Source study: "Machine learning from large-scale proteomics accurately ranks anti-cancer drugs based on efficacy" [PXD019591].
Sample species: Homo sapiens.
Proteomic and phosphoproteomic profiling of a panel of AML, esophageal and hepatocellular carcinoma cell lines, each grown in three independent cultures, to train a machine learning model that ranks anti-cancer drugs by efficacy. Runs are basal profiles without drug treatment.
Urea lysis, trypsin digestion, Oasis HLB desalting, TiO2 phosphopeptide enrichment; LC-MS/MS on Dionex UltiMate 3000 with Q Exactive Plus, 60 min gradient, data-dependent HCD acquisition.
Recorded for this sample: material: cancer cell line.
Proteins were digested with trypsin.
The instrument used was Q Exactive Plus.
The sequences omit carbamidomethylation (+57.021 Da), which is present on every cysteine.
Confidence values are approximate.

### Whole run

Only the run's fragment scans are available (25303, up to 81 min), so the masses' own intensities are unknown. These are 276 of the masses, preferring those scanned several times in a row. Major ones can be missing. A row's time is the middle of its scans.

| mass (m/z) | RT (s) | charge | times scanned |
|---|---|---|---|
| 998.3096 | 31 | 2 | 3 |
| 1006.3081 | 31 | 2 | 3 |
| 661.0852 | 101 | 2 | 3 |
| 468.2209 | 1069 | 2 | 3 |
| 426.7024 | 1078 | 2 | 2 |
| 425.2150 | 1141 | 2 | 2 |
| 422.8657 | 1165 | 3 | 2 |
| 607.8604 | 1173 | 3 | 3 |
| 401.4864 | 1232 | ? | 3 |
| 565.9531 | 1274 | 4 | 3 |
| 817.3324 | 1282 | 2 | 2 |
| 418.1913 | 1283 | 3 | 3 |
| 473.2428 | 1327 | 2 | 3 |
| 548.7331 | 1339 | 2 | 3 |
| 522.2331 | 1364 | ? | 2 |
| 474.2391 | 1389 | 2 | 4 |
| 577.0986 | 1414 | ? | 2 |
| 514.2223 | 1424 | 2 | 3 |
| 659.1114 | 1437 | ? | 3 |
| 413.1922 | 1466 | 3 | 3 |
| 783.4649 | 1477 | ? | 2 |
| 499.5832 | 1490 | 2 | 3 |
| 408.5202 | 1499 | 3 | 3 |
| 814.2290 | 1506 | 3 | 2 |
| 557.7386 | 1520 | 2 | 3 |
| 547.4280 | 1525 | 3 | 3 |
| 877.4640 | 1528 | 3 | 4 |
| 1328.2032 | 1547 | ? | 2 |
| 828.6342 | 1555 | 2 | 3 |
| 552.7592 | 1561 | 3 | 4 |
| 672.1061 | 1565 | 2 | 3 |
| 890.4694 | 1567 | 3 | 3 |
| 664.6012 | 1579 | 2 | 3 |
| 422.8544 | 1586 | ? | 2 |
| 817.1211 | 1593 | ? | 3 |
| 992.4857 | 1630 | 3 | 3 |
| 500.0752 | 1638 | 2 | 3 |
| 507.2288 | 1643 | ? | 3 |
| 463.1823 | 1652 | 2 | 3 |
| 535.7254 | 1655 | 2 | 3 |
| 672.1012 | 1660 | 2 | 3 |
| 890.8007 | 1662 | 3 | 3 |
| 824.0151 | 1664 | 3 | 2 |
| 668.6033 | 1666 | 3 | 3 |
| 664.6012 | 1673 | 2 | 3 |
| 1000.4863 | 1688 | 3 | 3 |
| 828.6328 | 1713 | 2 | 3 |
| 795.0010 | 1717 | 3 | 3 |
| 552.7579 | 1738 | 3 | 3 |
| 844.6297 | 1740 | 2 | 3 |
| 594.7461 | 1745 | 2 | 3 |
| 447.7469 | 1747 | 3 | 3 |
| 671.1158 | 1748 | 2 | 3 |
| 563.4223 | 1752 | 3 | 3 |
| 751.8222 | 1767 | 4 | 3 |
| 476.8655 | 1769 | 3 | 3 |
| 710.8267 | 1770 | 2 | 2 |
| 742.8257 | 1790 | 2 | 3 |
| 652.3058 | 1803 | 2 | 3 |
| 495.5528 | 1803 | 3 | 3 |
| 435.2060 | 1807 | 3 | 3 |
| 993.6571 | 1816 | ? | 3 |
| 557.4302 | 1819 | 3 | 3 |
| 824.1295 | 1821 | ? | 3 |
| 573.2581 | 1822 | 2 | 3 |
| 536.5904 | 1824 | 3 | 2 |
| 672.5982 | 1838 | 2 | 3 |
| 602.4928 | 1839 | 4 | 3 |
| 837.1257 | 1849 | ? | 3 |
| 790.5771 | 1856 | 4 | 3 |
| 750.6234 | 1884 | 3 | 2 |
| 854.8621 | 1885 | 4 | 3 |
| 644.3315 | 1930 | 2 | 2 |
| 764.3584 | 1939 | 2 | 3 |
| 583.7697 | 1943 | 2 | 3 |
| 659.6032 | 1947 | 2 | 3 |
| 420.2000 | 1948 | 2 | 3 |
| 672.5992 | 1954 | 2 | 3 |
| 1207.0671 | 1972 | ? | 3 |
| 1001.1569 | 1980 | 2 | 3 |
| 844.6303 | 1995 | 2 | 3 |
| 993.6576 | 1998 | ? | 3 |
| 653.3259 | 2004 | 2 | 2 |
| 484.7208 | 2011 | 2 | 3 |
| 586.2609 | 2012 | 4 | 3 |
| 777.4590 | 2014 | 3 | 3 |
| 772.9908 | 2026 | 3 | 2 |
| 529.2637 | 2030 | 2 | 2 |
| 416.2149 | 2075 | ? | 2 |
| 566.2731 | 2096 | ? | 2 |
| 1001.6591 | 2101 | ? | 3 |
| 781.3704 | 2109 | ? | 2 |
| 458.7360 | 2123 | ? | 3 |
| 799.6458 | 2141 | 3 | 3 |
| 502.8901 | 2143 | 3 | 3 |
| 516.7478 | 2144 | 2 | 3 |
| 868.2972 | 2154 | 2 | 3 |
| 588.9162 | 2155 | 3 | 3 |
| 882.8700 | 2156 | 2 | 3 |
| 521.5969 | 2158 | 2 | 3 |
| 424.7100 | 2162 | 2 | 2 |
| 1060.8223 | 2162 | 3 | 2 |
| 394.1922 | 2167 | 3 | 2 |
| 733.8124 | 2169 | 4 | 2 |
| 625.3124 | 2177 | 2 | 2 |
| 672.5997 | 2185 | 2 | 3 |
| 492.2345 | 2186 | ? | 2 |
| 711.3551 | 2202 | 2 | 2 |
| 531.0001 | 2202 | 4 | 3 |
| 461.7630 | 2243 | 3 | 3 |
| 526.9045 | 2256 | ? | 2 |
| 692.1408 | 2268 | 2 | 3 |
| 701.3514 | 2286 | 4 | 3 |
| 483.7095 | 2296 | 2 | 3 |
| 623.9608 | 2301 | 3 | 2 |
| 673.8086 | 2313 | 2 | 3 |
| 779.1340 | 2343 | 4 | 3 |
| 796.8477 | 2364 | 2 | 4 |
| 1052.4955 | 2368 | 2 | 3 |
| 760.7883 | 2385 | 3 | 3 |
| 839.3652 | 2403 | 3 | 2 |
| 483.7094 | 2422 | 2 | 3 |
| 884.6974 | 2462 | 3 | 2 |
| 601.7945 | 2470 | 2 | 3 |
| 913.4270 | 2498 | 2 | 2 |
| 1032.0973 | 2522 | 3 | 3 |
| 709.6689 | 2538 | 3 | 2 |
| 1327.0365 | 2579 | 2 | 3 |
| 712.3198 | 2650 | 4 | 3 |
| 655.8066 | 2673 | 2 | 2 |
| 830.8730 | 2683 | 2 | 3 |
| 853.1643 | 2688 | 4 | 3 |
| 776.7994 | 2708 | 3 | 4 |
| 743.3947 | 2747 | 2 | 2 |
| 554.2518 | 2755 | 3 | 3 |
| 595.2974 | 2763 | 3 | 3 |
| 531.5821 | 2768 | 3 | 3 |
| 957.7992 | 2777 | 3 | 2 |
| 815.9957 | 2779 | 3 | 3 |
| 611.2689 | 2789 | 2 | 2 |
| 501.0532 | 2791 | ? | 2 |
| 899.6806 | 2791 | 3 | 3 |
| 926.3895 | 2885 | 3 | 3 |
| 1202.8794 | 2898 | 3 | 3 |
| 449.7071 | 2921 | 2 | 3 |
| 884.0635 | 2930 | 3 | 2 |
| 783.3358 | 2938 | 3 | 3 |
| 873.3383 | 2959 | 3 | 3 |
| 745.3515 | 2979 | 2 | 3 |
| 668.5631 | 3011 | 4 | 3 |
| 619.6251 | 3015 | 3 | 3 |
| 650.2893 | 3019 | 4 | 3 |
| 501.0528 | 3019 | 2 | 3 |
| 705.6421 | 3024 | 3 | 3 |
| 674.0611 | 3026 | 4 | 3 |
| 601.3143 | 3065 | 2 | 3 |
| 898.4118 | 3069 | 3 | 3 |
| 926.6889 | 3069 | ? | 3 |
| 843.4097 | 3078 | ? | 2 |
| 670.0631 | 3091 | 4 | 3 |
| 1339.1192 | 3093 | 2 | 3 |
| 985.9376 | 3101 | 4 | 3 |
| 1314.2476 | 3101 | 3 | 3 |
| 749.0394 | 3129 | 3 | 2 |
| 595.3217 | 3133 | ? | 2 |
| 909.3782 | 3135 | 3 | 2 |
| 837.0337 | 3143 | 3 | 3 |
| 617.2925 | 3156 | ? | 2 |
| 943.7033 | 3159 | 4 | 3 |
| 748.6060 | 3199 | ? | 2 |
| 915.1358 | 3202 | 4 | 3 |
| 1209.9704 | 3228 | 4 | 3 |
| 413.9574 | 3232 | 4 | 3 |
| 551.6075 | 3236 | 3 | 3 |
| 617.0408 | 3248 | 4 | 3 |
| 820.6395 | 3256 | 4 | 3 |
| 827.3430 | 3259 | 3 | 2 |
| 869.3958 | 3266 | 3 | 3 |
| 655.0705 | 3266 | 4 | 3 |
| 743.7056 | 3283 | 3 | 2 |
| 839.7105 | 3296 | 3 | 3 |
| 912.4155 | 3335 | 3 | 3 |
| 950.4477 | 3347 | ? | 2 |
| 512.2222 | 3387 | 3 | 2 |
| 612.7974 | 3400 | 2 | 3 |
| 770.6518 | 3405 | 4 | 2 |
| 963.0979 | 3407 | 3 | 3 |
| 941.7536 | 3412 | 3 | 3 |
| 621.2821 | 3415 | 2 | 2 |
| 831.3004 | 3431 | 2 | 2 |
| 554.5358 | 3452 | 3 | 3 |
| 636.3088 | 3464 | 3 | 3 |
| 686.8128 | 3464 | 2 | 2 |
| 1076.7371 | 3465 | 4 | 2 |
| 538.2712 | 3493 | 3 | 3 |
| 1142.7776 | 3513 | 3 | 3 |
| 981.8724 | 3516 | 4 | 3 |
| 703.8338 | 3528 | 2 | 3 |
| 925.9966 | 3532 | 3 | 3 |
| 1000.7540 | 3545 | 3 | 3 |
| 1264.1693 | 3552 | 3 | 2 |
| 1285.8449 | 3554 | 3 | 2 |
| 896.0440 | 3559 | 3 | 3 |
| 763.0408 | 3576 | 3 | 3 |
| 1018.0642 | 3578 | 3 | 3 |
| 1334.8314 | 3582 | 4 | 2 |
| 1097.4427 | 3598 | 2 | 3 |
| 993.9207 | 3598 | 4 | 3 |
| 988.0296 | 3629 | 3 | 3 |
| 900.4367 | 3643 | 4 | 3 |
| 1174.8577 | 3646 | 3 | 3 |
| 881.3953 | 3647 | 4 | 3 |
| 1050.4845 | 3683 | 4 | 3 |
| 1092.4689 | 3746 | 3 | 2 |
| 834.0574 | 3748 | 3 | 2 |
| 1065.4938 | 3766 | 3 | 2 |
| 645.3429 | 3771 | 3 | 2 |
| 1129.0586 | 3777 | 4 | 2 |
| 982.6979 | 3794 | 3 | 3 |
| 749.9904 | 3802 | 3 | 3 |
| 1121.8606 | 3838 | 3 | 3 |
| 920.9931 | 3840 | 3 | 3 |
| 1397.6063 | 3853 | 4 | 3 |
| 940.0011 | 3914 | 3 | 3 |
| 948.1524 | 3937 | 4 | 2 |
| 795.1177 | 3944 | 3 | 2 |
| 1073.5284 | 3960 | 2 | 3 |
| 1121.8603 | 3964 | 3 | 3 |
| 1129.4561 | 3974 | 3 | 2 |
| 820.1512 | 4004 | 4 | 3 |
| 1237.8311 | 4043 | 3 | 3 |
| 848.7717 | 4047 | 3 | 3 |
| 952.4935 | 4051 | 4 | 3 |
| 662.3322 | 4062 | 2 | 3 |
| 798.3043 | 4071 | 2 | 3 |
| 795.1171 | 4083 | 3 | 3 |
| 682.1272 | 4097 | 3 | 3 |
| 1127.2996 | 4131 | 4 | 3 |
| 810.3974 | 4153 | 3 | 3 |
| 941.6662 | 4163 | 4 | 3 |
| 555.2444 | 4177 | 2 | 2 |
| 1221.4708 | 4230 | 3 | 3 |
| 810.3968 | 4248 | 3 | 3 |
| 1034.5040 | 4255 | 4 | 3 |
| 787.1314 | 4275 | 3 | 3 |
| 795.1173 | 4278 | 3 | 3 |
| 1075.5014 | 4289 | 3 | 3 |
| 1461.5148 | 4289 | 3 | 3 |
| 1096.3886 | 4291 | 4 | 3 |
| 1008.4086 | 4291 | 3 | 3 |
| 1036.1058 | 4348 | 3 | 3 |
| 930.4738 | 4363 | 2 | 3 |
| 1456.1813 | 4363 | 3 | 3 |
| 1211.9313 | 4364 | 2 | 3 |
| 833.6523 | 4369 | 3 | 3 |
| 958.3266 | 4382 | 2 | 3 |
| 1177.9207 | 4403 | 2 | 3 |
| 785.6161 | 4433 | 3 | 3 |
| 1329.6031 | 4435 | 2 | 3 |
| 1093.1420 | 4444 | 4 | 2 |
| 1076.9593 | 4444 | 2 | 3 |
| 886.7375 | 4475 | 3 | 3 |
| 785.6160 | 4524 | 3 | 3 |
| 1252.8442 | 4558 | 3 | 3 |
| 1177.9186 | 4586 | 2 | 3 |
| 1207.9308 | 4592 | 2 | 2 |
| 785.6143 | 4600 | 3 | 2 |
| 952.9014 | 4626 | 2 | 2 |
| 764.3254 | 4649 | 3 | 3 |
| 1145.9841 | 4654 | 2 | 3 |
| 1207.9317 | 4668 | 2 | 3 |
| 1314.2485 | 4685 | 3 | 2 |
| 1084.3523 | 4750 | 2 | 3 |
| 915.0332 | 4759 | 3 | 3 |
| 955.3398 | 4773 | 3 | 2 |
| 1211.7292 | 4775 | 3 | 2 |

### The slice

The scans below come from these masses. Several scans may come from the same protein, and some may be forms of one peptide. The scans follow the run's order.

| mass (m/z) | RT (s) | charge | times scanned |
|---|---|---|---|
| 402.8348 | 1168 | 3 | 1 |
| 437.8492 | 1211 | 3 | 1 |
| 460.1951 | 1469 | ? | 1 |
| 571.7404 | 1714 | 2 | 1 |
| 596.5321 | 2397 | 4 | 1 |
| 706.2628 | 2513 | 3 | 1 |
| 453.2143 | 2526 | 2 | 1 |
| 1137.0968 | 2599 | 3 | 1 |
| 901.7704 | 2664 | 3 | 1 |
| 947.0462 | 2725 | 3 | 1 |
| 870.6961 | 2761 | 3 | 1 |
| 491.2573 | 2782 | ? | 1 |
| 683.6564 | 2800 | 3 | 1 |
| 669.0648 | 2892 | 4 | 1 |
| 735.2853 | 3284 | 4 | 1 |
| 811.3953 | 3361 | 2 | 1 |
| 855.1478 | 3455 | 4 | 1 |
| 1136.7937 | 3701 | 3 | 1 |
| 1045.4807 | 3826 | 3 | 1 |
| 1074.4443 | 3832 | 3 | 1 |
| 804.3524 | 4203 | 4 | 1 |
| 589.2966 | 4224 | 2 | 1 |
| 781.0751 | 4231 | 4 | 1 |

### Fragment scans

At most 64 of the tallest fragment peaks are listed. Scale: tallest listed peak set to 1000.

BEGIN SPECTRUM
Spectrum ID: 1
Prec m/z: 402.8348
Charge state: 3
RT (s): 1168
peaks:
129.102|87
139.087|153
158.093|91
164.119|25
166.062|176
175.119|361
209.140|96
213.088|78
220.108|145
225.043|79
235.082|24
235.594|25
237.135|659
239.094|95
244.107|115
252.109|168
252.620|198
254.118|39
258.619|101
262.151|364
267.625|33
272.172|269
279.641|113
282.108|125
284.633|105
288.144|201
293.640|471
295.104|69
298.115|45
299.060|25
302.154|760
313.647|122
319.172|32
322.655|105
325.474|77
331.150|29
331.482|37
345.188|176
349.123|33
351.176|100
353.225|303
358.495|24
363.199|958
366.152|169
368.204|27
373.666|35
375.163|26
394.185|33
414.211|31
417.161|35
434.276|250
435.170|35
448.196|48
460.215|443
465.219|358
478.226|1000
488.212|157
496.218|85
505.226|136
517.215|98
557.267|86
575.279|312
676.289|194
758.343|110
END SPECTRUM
Candidates, best first:
1. VHNNS[Phospho]PDTSR (0.99)
What each peak is:
158.093 → y1-17
175.119 → y1
209.140 → a2
213.088 → internal-PD
237.135 → b2
252.109 → internal-HN
262.151 → y2
267.625 → b5-98(2+)
288.144 → y5(2+)
322.655 → y6-98(2+)
345.188 → y3-18
351.176 → b3
363.199 → y3
366.152 → internal-HNN
373.666 → b7-98(2+)
448.196 → b4-17
460.215 → y4-18
465.219 → b4
478.226 → y4
505.226 → y9-98(2+)
557.267 → y5-18
575.279 → y5
758.343 → y7-98

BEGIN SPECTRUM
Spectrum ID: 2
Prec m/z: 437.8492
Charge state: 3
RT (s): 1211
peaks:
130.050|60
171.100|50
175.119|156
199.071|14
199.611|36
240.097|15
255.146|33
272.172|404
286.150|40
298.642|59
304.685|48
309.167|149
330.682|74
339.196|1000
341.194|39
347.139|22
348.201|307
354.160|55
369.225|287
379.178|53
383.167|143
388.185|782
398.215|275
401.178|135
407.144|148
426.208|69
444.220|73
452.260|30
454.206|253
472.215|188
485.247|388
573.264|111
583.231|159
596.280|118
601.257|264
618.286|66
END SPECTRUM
Candidates, best first:
1. ERDAEQSGS[Phospho]PR (0.99)
What each peak is:
171.100 → y3-98(2+)
175.119 → y1
199.611 → y4-98(2+)
255.146 → y2-17
272.172 → y2
286.150 → b2
341.194 → y3-98
347.139 → y6-18(2+)
383.167 → b3-18
398.215 → y4-98
401.178 → b3
444.220 → a4
454.206 → b4-18
472.215 → b4
485.247 → y5-98
573.264 → a5
601.257 → b5

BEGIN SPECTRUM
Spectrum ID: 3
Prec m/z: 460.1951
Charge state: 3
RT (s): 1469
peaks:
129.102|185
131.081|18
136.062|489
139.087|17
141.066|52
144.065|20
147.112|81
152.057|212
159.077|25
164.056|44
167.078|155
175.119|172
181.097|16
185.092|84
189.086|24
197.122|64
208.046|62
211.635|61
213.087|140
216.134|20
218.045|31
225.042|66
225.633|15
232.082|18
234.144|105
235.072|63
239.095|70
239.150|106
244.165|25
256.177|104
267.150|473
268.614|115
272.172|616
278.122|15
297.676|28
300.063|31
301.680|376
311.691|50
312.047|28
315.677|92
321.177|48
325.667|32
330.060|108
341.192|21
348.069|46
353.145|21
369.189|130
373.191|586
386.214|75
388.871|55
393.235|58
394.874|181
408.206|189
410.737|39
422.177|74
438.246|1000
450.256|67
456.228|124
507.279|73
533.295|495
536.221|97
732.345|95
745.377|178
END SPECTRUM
Candidates, best first:
1. VRHGT[Phospho]PDPS[Phospho]PR (0.99)
What each peak is:
175.119 → y1
185.092 → internal-PD-28
197.122 → b3(2+)
213.087 → internal-PD
225.633 → b4(2+)
239.150 → b2-17
256.177 → b2
267.150 → b5-98(2+)
268.614 → y4(2+)
272.172 → y2
315.677 → b6-98(2+)
325.667 → y6-98(2+)
341.192 → y3-98
373.191 → b7-98(2+)
393.235 → b3
422.177 → b7(2+)
438.246 → y4-98
450.256 → b4
533.295 → b5-98
536.221 → y4
745.377 → b7-98

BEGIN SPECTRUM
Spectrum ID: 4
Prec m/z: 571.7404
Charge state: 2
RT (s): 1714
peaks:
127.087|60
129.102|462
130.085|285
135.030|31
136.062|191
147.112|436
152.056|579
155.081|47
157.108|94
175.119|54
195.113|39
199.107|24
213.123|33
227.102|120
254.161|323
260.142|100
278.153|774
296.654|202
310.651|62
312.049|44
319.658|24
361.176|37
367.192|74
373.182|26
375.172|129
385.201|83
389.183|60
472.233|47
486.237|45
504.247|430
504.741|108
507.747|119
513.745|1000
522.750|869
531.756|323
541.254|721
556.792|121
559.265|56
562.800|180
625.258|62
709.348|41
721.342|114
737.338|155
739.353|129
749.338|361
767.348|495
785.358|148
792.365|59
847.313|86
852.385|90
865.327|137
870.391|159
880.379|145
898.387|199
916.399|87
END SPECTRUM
Candidates, best first:
1. RPMSS[Phospho]PEMK (0.98)
What each peak is:
129.102 → y1-18
130.085 → y1-17
147.112 → y1
199.107 → internal-PE-28
227.102 → internal-PE
254.161 → b2
260.142 → y2-18
278.153 → y2
319.658 → b6-98(2+)
367.192 → b3-18
385.201 → b3
389.183 → y3-18
472.233 → b4
486.237 → y4-18
504.247 → y4
522.750 → precursor-98(2+)
541.254 → b5-98
767.348 → b7-98
847.313 → b7-18
865.327 → b7
898.387 → b8-98

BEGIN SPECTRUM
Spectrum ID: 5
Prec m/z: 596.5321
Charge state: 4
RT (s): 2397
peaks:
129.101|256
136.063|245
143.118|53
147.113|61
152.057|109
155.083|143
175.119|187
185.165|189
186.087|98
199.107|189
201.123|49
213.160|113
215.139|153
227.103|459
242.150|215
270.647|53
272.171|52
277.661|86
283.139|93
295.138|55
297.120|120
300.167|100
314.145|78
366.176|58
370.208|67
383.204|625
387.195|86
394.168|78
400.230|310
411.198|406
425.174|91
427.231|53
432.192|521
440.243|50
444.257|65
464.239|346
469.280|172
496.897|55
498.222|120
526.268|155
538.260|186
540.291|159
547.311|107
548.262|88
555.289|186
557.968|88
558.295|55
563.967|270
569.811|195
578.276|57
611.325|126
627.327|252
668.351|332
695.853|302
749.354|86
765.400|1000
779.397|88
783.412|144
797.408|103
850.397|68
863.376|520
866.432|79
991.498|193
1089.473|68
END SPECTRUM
Candidates, best first:
1. LQQGAGLESPQGQPEPGAAS[Phospho]PQR (0.99)
What each peak is:
155.083 → internal-PG
175.119 → y1
186.087 → internal-QG
199.107 → internal-PE-28
227.103 → internal-PE
242.150 → b2
270.647 → y5-98(2+)
283.139 → internal-PQG
314.145 → internal-QQG
370.208 → b3
383.204 → y3-17
400.230 → y3
411.198 → internal-PQGQ
427.231 → b4
432.192 → y8(2+)
538.260 → b6-17
540.291 → y5-98
555.289 → b6
611.325 → y6-98
668.351 → y7-98
765.400 → y8-98
779.397 → b8-18
797.408 → b8
863.376 → y8
866.432 → b9-18
991.498 → y10-98
1089.473 → y10

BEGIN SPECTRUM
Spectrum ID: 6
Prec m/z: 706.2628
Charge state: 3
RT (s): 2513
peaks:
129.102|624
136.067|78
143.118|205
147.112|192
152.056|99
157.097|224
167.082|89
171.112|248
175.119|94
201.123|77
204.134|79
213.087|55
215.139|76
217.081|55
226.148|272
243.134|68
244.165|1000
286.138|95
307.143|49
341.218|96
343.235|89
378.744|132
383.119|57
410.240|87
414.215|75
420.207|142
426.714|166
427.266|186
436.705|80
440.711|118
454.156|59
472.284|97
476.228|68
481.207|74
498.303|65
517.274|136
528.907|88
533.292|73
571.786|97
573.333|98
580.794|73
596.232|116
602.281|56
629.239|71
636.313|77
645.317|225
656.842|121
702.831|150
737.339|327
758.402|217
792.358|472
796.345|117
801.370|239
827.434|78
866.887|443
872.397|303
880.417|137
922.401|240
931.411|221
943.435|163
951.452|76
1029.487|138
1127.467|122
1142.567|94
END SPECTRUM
Candidates, best first:
1. KNAIAS[Phospho]DS[Phospho]EADS[Phospho]DTEVPK (0.90)
What each peak is:
129.102 → y1-18
147.112 → y1
244.165 → y2
343.235 → y3
410.240 → b4-17
427.266 → b4
436.705 → y8-98(2+)
498.303 → b5
872.397 → y8-98
943.435 → y9-98

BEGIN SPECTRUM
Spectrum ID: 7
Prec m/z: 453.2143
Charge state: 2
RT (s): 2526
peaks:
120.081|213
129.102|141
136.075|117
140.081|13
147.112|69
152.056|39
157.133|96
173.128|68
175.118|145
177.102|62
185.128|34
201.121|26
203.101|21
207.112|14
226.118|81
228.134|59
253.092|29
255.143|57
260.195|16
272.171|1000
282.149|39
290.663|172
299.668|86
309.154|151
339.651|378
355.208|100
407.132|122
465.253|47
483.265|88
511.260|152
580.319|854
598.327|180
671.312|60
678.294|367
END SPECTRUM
Candidates, best first: none found

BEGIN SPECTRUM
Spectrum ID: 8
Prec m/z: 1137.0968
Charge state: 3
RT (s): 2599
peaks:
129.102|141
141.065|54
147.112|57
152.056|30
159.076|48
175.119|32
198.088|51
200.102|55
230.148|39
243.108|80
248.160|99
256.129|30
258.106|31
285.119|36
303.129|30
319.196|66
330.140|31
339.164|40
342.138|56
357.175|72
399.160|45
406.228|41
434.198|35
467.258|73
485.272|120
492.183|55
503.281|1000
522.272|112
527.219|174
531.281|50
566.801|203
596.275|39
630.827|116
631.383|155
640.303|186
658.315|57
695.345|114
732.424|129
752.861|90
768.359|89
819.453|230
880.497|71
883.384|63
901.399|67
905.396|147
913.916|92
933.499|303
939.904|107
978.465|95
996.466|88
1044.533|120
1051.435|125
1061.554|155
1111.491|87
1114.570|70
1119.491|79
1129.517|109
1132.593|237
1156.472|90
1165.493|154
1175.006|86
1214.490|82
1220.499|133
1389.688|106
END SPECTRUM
Candidates, best first: unassigned

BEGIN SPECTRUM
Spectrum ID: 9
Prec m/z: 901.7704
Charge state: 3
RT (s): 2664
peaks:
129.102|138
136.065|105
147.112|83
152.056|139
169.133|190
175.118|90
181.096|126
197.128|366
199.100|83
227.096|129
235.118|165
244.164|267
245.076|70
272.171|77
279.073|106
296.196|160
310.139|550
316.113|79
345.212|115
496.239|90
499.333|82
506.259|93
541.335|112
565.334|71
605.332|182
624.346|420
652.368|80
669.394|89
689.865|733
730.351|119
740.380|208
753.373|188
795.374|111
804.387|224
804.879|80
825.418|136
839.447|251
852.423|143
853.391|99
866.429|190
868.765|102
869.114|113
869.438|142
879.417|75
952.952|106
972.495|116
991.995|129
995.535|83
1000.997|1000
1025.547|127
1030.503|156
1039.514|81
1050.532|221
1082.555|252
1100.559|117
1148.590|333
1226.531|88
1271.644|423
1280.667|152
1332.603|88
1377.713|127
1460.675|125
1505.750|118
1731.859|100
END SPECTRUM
Candidates, best first:
1. T[Phospho]PEPVVPTAPEPHPTTSTDQPVTPK (0.99)
What each peak is:
129.102 → y1-18
147.112 → y1
169.133 → internal-PV-28
181.096 → b2-98
197.128 → internal-PV
235.118 → internal-PH
244.164 → y2
279.073 → b2
296.196 → internal-PVV
310.139 → b3-98
345.212 → y3
496.239 → internal-PTAPE
506.259 → b5-98
541.335 → y5
565.334 → internal-PVVPTA
605.332 → b6-98
652.368 → y6-17
669.394 → y6
753.373 → y14(2+)
866.429 → y16(2+)
869.114 → precursor-98(3+)
972.495 → y9
991.995 → y19-18(2+)
1000.997 → y19(2+)
1050.532 → y20(2+)
1100.559 → b11-98
1148.590 → y22(2+)
1271.644 → y12
1505.750 → y14
1731.859 → y16

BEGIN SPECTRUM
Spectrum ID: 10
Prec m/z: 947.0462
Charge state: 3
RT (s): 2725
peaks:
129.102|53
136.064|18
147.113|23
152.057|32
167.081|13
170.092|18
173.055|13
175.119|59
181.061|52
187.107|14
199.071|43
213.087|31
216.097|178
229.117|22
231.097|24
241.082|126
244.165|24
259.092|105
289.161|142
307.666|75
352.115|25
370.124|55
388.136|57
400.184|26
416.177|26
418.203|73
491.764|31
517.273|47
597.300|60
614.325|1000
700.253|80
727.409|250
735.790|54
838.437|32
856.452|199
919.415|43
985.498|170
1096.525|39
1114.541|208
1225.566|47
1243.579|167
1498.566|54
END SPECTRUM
Candidates, best first:
1. SQTTTERDS[Phospho]DT[Phospho]DVEEEELPVENR (0.65)
2. SQT[Phospho]TTERDS[Phospho]DTDVEEEELPVENR (0.05)
3. SQTT[Phospho]TERDS[Phospho]DTDVEEEELPVENR (0.05)
The peaks do not settle the modification site.
What each peak is for the first candidate:
175.119 → y1
199.071 → b2-17
213.087 → internal-TE-18
216.097 → b2
229.117 → internal-VE
231.097 → internal-TE
241.082 → internal-EE-18
259.092 → internal-EE
289.161 → y2
307.666 → y5(2+)
370.124 → internal-EEE-18
388.136 → internal-EEE
400.184 → b4-18
418.203 → y3
517.273 → y4
597.300 → y5-17
614.325 → y5
700.253 → b12-98(2+)
727.409 → y6
838.437 → y7-18
856.452 → y7
919.415 → b8
985.498 → y8
1096.525 → y9-18
1114.541 → y9
1225.566 → y10-18
1243.579 → y10
1498.566 → b13-98

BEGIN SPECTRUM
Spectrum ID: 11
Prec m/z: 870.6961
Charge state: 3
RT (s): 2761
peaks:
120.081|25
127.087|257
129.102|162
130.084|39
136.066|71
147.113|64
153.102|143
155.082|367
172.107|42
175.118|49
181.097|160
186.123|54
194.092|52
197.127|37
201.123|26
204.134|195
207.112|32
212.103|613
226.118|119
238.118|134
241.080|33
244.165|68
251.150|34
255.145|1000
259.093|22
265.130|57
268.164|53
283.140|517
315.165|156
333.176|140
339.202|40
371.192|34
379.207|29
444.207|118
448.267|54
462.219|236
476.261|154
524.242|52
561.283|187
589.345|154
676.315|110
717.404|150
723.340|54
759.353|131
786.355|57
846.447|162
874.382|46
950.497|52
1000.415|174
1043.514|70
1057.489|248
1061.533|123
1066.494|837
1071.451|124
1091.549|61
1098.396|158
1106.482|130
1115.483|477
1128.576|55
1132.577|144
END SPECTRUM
Candidates, best first:
1. GPGAPGLAHLQESQAGS[Phospho]DT[Phospho]DVEEGK (0.80)
2. GPGAPGLAHLQES[Phospho]QAGSDT[Phospho]DVEEGK (0.15)
The peaks do not settle the modification site.
What each peak is for the first candidate:
127.087 → a2
129.102 → y1-18
130.084 → y1-17
147.113 → y1
155.082 → b2
186.123 → y2-18
194.092 → b3-18
204.134 → y2
212.103 → b3
226.118 → internal-PGA
241.080 → internal-EE-18
251.150 → internal-HL
255.145 → a4
259.093 → internal-EE
265.130 → b4-18
268.164 → internal-PGL
283.140 → b4
315.165 → y3-18
333.176 → y3
339.202 → internal-APGL
371.192 → internal-LQE
379.207 → internal-HLQ
444.207 → y4-18
462.219 → y4
476.261 → internal-PGLAH
561.283 → y5
589.345 → internal-PGLAHL
676.315 → y6
759.353 → y7-98
874.382 → y8-98
1098.396 → y10-98
1115.483 → y21-98(2+)
1128.576 → b12

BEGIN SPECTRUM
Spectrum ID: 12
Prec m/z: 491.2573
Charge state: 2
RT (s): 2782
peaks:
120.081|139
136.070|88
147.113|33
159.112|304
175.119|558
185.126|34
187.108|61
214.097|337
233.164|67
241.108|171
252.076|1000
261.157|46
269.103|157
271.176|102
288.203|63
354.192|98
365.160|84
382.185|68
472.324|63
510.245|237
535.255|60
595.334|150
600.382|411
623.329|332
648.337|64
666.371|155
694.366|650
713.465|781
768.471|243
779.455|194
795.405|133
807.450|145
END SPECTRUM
Candidates, best first:
1. SVFLEQMK (0.75)
What each peak is:
120.081 → immonium F
147.113 → y1
159.112 → a2
187.108 → b2
535.255 → y4
648.337 → y5
795.405 → y6

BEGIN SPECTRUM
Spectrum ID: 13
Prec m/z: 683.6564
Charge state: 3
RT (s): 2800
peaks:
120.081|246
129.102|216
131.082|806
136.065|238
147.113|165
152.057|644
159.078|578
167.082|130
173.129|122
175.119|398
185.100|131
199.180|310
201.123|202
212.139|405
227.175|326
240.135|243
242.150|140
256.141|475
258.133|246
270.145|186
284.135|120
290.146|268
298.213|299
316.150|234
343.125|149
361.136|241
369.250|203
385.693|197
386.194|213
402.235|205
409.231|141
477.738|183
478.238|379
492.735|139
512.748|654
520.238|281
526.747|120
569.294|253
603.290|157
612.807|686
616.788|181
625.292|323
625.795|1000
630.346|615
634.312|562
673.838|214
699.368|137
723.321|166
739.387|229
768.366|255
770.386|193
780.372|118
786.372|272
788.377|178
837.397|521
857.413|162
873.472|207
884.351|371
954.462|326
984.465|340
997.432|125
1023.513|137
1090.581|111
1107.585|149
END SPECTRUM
Candidates, best first:
1. SASDILQESAIHS[Phospho]PGTVEK (0.90)
What each peak is:
129.102 → y1-18
131.082 → a2
147.113 → y1
159.078 → b2
316.150 → internal-SDI
343.125 → b4-18
361.136 → b4
569.294 → b6-18
603.290 → y11(2+)
630.346 → y6
699.368 → y7-98
723.321 → y13-17(2+)
739.387 → y14-98(2+)
788.377 → y14(2+)
984.465 → b10-18
1107.585 → y11-98

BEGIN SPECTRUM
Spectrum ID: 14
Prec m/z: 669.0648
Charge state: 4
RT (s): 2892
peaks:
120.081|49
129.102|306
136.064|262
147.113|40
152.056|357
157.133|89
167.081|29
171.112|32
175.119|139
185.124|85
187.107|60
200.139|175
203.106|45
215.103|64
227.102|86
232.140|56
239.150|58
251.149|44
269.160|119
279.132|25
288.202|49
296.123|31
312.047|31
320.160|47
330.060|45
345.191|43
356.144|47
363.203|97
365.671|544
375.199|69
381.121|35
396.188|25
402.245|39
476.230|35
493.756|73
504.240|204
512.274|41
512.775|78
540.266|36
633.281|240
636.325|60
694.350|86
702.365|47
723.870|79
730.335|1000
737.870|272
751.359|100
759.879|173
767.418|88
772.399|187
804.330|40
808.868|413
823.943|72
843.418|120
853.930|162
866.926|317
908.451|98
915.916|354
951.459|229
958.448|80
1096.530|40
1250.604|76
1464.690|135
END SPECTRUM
Candidates, best first:
1. KAS[Phospho]PEAASTPRDPIDVDLPEEAER (0.85)
2. KASPEAAS[Phospho]TPRDPIDVDLPEEAER (0.10)
The peaks do not settle the modification site.
What each peak is for the first candidate:
175.119 → y1
187.107 → internal-DV-28
200.139 → b2
215.103 → internal-DV
227.102 → internal-PE
269.160 → b3-98
356.144 → internal-PEE
365.671 → y6(2+)
375.199 → y3
504.240 → y4
540.266 → internal-PIDVD
633.281 → y5
694.350 → internal-PRDPID
702.365 → b14-98(2+)
730.335 → y6
751.359 → b14(2+)
759.879 → b15-98(2+)
804.330 → b8-18
808.868 → b15(2+)
843.418 → y7
866.926 → b17-98(2+)
915.916 → b17(2+)
958.448 → y8
1096.530 → y20-18(2+)

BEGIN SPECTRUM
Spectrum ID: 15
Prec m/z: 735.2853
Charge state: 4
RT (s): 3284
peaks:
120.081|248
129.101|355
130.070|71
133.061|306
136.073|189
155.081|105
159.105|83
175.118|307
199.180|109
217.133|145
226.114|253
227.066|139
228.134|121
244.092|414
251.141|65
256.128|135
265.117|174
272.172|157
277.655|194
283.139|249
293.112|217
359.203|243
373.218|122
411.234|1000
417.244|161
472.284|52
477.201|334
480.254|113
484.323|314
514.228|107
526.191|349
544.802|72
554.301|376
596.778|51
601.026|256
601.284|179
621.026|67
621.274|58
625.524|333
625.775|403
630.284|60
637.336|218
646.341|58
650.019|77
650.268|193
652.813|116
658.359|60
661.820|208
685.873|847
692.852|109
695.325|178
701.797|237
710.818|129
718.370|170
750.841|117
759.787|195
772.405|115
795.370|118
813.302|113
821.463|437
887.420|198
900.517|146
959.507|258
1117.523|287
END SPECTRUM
Candidates, best first:
1. DQPPFGDS[Phospho]DDS[Phospho]VEADKSS[Phospho]PGIHLER (0.45)
2. DQPPFGDS[Phospho]DDS[Phospho]VEADKS[Phospho]SPGIHLER (0.30)
The peaks do not settle the modification site.
What each peak is for the first candidate:
120.081 → immonium F
175.118 → y1
227.066 → b2-17
244.092 → b2
277.655 → y4(2+)
411.234 → y7(2+)
417.244 → y3
514.228 → internal-PPFGD
554.301 → y4
646.341 → y12-98(2+)
695.325 → y12(2+)
750.841 → y13-18(2+)
821.463 → y7

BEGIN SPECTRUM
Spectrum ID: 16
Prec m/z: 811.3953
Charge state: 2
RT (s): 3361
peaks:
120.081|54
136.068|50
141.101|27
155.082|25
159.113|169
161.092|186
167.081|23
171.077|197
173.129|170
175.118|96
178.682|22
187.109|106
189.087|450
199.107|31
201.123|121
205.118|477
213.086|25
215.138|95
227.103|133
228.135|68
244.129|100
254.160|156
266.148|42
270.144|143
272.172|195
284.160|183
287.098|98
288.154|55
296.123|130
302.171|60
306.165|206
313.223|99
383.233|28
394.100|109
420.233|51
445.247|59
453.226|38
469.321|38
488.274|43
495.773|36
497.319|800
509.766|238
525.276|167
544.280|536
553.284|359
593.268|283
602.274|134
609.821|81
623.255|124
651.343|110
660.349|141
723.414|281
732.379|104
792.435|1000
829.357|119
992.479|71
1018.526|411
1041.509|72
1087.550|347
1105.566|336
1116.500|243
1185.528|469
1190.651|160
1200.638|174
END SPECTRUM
Candidates, best first:
1. LGGLRPES[Phospho]PESLTSV (0.99)
What each peak is:
161.092 → internal-TS-28
171.077 → internal-TS-18
173.129 → internal-SL-28
187.109 → y2-18
189.087 → internal-TS
199.107 → internal-PE-28
201.123 → internal-SL
205.118 → y2
215.138 → internal-LT
227.103 → internal-PE
228.135 → b3
254.160 → internal-RP
284.160 → internal-SLT-18
288.154 → y3-18
302.171 → internal-SLT
306.165 → y3
394.100 → internal-PES[Phospho]
445.247 → b9-98(2+)
469.321 → a5
488.274 → y5-18
497.319 → b5
509.766 → b10-98(2+)
553.284 → b11-98(2+)
593.268 → b11-18(2+)
602.274 → b11(2+)
609.821 → b12-98(2+)
660.349 → b13-98(2+)
723.414 → b7
732.379 → y7
792.435 → b8-98
1018.526 → b10-98
1105.566 → b11-98
1116.500 → b10
1185.528 → b11-18

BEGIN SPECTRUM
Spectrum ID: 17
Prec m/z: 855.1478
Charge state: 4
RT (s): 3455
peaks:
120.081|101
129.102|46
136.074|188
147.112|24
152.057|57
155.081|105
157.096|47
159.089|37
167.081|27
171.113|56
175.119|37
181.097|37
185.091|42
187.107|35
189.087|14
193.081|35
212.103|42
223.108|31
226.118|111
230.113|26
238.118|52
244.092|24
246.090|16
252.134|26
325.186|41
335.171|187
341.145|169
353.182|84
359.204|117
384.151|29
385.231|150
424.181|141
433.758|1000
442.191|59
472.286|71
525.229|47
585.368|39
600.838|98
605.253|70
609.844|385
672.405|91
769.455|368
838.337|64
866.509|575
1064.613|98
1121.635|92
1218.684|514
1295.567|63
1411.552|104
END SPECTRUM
Candidates, best first:
1. TSS[Phospho]DSALHTSVMNPSPQDTYPGPTPPSILPSR (0.25)
2. TSSDSALHTS[Phospho]VMNPSPQDTYPGPTPPSILPSR (0.25)
3. TSSDS[Phospho]ALHTSVMNPSPQDTYPGPTPPSILPSR (0.20)
4. TSSDSALHT[Phospho]SVMNPSPQDTYPGPTPPSILPSR (0.10)
The peaks do not settle the modification site.
What each peak is for the first candidate:
136.074 → immonium Y
155.081 → internal-PG
157.096 → internal-PS-28
167.081 → internal-PS-18
175.119 → y1
185.091 → internal-PS
187.107 → internal-SV
189.087 → b2
212.103 → internal-NP
226.118 → internal-PQ
244.092 → internal-QD
246.090 → internal-MN
252.134 → internal-PGP
341.145 → internal-PQD
353.182 → internal-PGPT
359.204 → y3
385.231 → y7(2+)
433.758 → y8(2+)
442.191 → internal-PQDT
472.286 → y4
525.229 → internal-PSPQD
585.368 → y5
600.838 → y12-18(2+)
605.253 → internal-PQDTY
609.844 → y12(2+)
672.405 → y6
769.455 → y7
838.337 → b16-17(2+)
866.509 → y8
1064.613 → y10
1121.635 → y11
1218.684 → y12
1411.552 → b13

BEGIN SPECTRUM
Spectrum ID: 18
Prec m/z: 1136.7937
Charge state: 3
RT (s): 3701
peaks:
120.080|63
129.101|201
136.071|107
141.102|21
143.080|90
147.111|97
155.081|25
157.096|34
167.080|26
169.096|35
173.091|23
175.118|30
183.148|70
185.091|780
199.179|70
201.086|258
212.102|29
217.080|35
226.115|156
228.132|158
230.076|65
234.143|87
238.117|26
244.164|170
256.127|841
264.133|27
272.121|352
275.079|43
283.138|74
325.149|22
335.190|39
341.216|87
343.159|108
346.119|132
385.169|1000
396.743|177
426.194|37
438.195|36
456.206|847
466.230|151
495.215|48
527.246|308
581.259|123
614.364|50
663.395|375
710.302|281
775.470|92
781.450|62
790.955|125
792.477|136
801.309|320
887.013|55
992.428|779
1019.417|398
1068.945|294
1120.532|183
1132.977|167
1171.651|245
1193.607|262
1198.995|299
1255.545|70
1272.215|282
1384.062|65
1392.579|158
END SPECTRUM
Candidates, best first:
1. [Acetyl]-AAAEAANCIMEVSCGQAES[Phospho]SEKPNAEDMTSK (0.50)
2. [Acetyl]-AAAEAANCIMEVSCGQAESS[Phospho]EKPNAEDMTSK (0.30)
3. [Acetyl]-AAAEAANCIMEVS[Phospho]CGQAESSEKPNAEDMTSK (0.15)
The peaks do not settle the modification site.
What each peak is for the first candidate:
129.101 → y1-18
143.080 → internal-AA
147.111 → y1
157.096 → a2
167.080 → b2-18
173.091 → internal-AE-28
185.091 → b2
201.086 → internal-AE
212.102 → internal-PN
217.080 → internal-SE
228.132 → a3
234.143 → y2
238.117 → b3-18
256.127 → b3
272.121 → internal-AAE
275.079 → internal-NC
283.138 → internal-PNA
335.190 → y3
343.159 → internal-AAEA
385.169 → b4
438.195 → b5-18
456.206 → b5
466.230 → y4
527.246 → b6
581.259 → y5
710.302 → y6
801.309 → b8
992.428 → y9
1019.417 → y19-98(2+)
1068.945 → y20-98(2+)
1120.532 → y10
1198.995 → y22-98(2+)
1255.545 → b12-18
1392.579 → y25-98(2+)

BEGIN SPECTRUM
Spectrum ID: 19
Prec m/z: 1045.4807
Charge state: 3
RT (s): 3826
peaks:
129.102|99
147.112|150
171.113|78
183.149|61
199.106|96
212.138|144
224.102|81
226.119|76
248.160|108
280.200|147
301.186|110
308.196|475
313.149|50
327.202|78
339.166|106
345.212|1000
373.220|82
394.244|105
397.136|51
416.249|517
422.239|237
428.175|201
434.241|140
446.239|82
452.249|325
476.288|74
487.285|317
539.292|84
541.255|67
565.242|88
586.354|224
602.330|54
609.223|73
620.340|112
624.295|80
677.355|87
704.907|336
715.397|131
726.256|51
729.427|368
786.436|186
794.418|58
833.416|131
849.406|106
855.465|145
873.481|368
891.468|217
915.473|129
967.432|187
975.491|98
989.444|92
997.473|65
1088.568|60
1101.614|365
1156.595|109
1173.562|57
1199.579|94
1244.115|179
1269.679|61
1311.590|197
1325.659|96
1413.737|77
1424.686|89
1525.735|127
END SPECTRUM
Candidates, best first:
1. GSPPLPAGPVPSQDITLS[Phospho]S[Phospho]EEEAEVAAPTK (0.50)
2. GSPPLPAGPVPSQDIT[Phospho]LSS[Phospho]EEEAEVAAPTK (0.20)
3. GSPPLPAGPVPSQDIT[Phospho]LS[Phospho]SEEEAEVAAPTK (0.20)
The peaks do not settle the modification site.
What each peak is for the first candidate:
129.102 → y1-18
147.112 → y1
171.113 → internal-VA
199.106 → internal-PT
224.102 → b3-18
226.119 → internal-PAG
248.160 → y2
308.196 → internal-PPL
313.149 → internal-PSQ
327.202 → y3-18
339.166 → b4
345.212 → y3
416.249 → y4
422.239 → internal-PAGPV
428.175 → internal-PSQD
434.241 → b5-18
452.249 → b5
476.288 → internal-PPLPA
487.285 → y5
586.354 → y6
602.330 → b7-18
620.340 → b7
624.295 → internal-PVPSQD
677.355 → b8
715.397 → y7
786.436 → y8
855.465 → b10-18
873.481 → b10
915.473 → y9
1173.562 → y11
1413.737 → b15

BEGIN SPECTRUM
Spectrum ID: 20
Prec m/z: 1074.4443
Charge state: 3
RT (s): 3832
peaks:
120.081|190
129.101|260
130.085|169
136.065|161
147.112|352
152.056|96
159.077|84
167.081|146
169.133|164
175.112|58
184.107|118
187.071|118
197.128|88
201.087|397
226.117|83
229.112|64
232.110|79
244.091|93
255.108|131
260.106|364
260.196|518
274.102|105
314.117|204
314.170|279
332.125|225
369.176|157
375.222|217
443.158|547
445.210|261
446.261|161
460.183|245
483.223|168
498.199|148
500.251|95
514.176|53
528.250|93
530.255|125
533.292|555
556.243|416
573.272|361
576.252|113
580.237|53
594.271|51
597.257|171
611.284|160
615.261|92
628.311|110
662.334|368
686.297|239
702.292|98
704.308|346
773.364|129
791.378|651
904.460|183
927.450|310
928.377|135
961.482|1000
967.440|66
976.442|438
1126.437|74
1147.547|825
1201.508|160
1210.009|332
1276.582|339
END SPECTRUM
Candidates, best first:
1. QMAELMPVGDNNFS[Phospho]DSEEGEGLEESADIK (0.60)
2. QMAELMPVGDNNFSDS[Phospho]EEGEGLEESADIK (0.40)
The peaks do not settle the modification site.
What each peak is for the first candidate:
120.081 → immonium F
129.101 → y1-18
130.085 → y1-17
147.112 → y1
159.077 → internal-SA
169.133 → internal-PV-28
187.071 → internal-EG
197.128 → internal-PV
201.087 → internal-AE
232.110 → a2
244.091 → internal-GEG
260.106 → b2
260.196 → y2
274.102 → internal-SAD
314.117 → b3-17
314.170 → internal-AEL
332.125 → internal-MAE
369.176 → internal-PVGD
375.222 → y3
443.158 → b4-17
445.210 → internal-MAEL
446.261 → y4
460.183 → b4
483.223 → internal-PVGDN
533.292 → y5
556.243 → b5-17
573.272 → b5
662.334 → y6
686.297 → b6-18
704.308 → b6
773.364 → y7-18
791.378 → y7
904.460 → y8
961.482 → y9
1147.547 → y11
1276.582 → y12

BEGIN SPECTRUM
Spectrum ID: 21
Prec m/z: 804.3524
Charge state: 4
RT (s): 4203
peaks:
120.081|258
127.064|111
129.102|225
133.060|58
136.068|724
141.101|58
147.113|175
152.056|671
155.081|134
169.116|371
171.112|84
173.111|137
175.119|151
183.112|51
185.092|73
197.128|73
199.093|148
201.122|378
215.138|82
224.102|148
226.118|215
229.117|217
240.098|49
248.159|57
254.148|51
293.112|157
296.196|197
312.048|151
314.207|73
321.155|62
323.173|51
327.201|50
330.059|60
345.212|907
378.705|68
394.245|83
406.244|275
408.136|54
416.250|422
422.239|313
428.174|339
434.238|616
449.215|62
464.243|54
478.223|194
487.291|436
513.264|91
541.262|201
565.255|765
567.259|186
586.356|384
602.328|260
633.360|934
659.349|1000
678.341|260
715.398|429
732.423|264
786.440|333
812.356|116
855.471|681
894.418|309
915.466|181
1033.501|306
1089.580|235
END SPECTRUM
Candidates, best first:
1. GS[Phospho]PPLPAGPVPSQDITLS[Phospho]S[Phospho]EEEAEVAAPTK (0.35)
2. GS[Phospho]PPLPAGPVPSQDIT[Phospho]LSS[Phospho]EEEAEVAAPTK (0.15)
3. GS[Phospho]PPLPAGPVPSQDIT[Phospho]LS[Phospho]SEEEAEVAAPTK (0.15)
4. GS[Phospho]PPLPAGPVPS[Phospho]QDITLS[Phospho]SEEEAEVAAPTK (0.15)
The peaks do not settle the modification site.
What each peak is for the first candidate:
129.102 → y1-18
147.113 → y1
173.111 → y3(2+)
224.102 → b3-98
226.118 → internal-PAG
248.159 → y2
254.148 → internal-GPV
321.155 → b4-98
323.173 → internal-PAGP
327.201 → y3-18
345.212 → y3
416.250 → y4
422.239 → internal-PAGPV
428.174 → internal-PSQD
434.238 → b5-98
487.291 → y5
541.262 → internal-PSQDI
586.356 → y6
602.328 → b7-98
659.349 → b8-98
715.398 → y7
786.440 → y8
812.356 → y15-98(2+)
855.471 → b10-98
915.466 → y9

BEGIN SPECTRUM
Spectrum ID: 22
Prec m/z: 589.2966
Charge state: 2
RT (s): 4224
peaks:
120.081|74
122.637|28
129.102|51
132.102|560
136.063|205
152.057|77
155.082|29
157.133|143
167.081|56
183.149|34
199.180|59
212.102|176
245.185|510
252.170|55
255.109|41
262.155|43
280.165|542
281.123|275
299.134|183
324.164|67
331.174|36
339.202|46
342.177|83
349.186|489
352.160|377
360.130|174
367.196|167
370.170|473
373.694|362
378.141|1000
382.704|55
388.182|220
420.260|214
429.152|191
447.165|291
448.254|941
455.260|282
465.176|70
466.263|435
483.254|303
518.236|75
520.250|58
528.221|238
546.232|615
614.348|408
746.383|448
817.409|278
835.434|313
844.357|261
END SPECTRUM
Candidates, best first:
1. S[Phospho]PISVPGGSALI (0.99)
What each peak is:
132.102 → y1
155.082 → internal-PG
167.081 → b2-98
212.102 → internal-PGG
245.185 → y2
280.165 → b3-98
299.134 → internal-PGGS
360.130 → b3-18
367.196 → b4-98
370.170 → internal-PGGSA
378.141 → b3
447.165 → b4-18
465.176 → b4
466.263 → b5-98
483.254 → internal-PGGSAL
546.232 → b5-18
614.348 → y7
835.434 → b10-98
844.357 → b9-18

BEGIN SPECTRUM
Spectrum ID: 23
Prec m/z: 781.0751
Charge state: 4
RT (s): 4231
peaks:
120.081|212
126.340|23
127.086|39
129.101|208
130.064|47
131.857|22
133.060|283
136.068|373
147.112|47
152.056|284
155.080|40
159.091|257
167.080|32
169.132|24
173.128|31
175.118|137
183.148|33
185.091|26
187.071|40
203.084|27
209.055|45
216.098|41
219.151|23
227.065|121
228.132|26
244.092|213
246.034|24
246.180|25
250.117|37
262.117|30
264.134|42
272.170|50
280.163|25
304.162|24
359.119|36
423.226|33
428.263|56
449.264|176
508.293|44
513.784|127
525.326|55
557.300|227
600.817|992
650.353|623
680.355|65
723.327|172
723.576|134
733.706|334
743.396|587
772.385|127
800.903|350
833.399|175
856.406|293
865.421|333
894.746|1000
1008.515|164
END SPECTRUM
Candidates, best first:
1. DQDS[Phospho]S[Phospho]DDERALEDWVSSETSALPRPR (0.99)
What each peak is:
159.091 → immonium W
175.118 → y1
216.098 → a2
227.065 → b2-17
244.092 → b2
272.170 → y2
359.119 → b3
449.264 → y8(2+)
508.293 → y4-17
513.784 → y9(2+)
525.326 → y4
557.300 → y10(2+)
600.817 → y11(2+)
650.353 → y12(2+)
733.706 → y19(3+)
743.396 → y13(2+)
800.903 → y14(2+)
865.421 → y15(2+)

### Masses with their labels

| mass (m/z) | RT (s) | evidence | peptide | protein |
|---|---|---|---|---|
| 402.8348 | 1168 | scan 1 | VHNNS[Phospho]PDTSR | BUD13 |
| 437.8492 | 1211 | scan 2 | ERDAEQSGS[Phospho]PR | NFIC |
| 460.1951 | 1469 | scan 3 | VRHGT[Phospho]PDPS[Phospho]PR | BUD13 |
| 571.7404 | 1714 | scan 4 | RPMSS[Phospho]PEMK | HCFC1 |
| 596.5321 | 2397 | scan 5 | LQQGAGLESPQGQPEPGAAS[Phospho]PQR | CCDC86 |
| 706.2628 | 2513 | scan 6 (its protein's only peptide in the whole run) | KNAIAS[Phospho]DS[Phospho]EADS[Phospho]DTEVPK | LEO1 (rests on one peptide) |
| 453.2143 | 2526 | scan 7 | unknown | - |
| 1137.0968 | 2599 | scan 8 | unknown | - |
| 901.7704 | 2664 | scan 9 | T[Phospho]PEPVVPTAPEPHPTTSTDQPVTPK | MDC1 |
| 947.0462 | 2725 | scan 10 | SQTTTERDS[Phospho]DT[Phospho]DVEEEELPVENR (uncertain) | MDC1, if the peptide is right |
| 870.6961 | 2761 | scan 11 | GPGAPGLAHLQESQAGS[Phospho]DT[Phospho]DVEEGK (site uncertain) | MDC1 |
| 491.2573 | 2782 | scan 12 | SVFLEQMK (uncertain) | BZW1, if the peptide is right |
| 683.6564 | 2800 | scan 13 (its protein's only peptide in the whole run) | SASDILQESAIHS[Phospho]PGTVEK | CUSTOS (rests on one peptide) |
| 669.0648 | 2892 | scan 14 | KAS[Phospho]PEAASTPRDPIDVDLPEEAER (site uncertain) | PML |
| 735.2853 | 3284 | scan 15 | DQPPFGDS[Phospho]DDS[Phospho]VEADKSS[Phospho]PGIHLER (only a guess) | MDC1, if the peptide is right |
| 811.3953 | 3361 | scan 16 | LGGLRPES[Phospho]PESLTSV | CCDC86 |
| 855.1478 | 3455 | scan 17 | TSS[Phospho]DSALHTSVMNPSPQDTYPGPTPPSILPSR (only a guess) | CRTC2, if the peptide is right |
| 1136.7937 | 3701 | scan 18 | [Acetyl]-AAAEAANCIMEVSCGQAES[Phospho]SEKPNAEDMTSK (site uncertain) | PRMT1 (or a close relative) |
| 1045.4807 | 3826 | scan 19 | GSPPLPAGPVPSQDITLS[Phospho]S[Phospho]EEEAEVAAPTK (site uncertain) | RABL6 |
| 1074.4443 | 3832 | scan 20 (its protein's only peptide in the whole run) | QMAELMPVGDNNFS[Phospho]DSEEGEGLEESADIK (site uncertain) | REST (rests on one peptide) |
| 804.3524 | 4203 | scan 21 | GS[Phospho]PPLPAGPVPSQDITLS[Phospho]S[Phospho]EEEAEVAAPTK (only a guess) | RABL6, if the peptide is right |
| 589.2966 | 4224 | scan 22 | S[Phospho]PISVPGGSALI | HCFC1 |
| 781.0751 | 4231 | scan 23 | DQDS[Phospho]S[Phospho]DDERALEDWVSSETSALPRPR | DCAF8 |

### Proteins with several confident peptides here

- Scans 1 and 3: 2 peptides of BUD13 homolog (BUD13, Q9BRD0). These scans cover residues 131-141 and 244-253 of its 619 residues.
- Scans 4 and 22: 2 peptides of Host cell factor 1 (HCFC1, P51610). These scans cover residues 666-677 and 2016-2024 of its 2035 residues.
- Scans 5 and 16: 2 peptides of Coiled-coil domain-containing protein 86 (CCDC86, Q9H6F5). These scans cover residues 11-25 and 72-94 of its 360 residues.
- Scans 9 and 11: 2 peptides of Mediator of DNA damage checkpoint protein 1 (MDC1, Q14676). These scans cover residues 360-384 and 1608-1632 of its 2089 residues. Scans 10 and 15 may belong here too.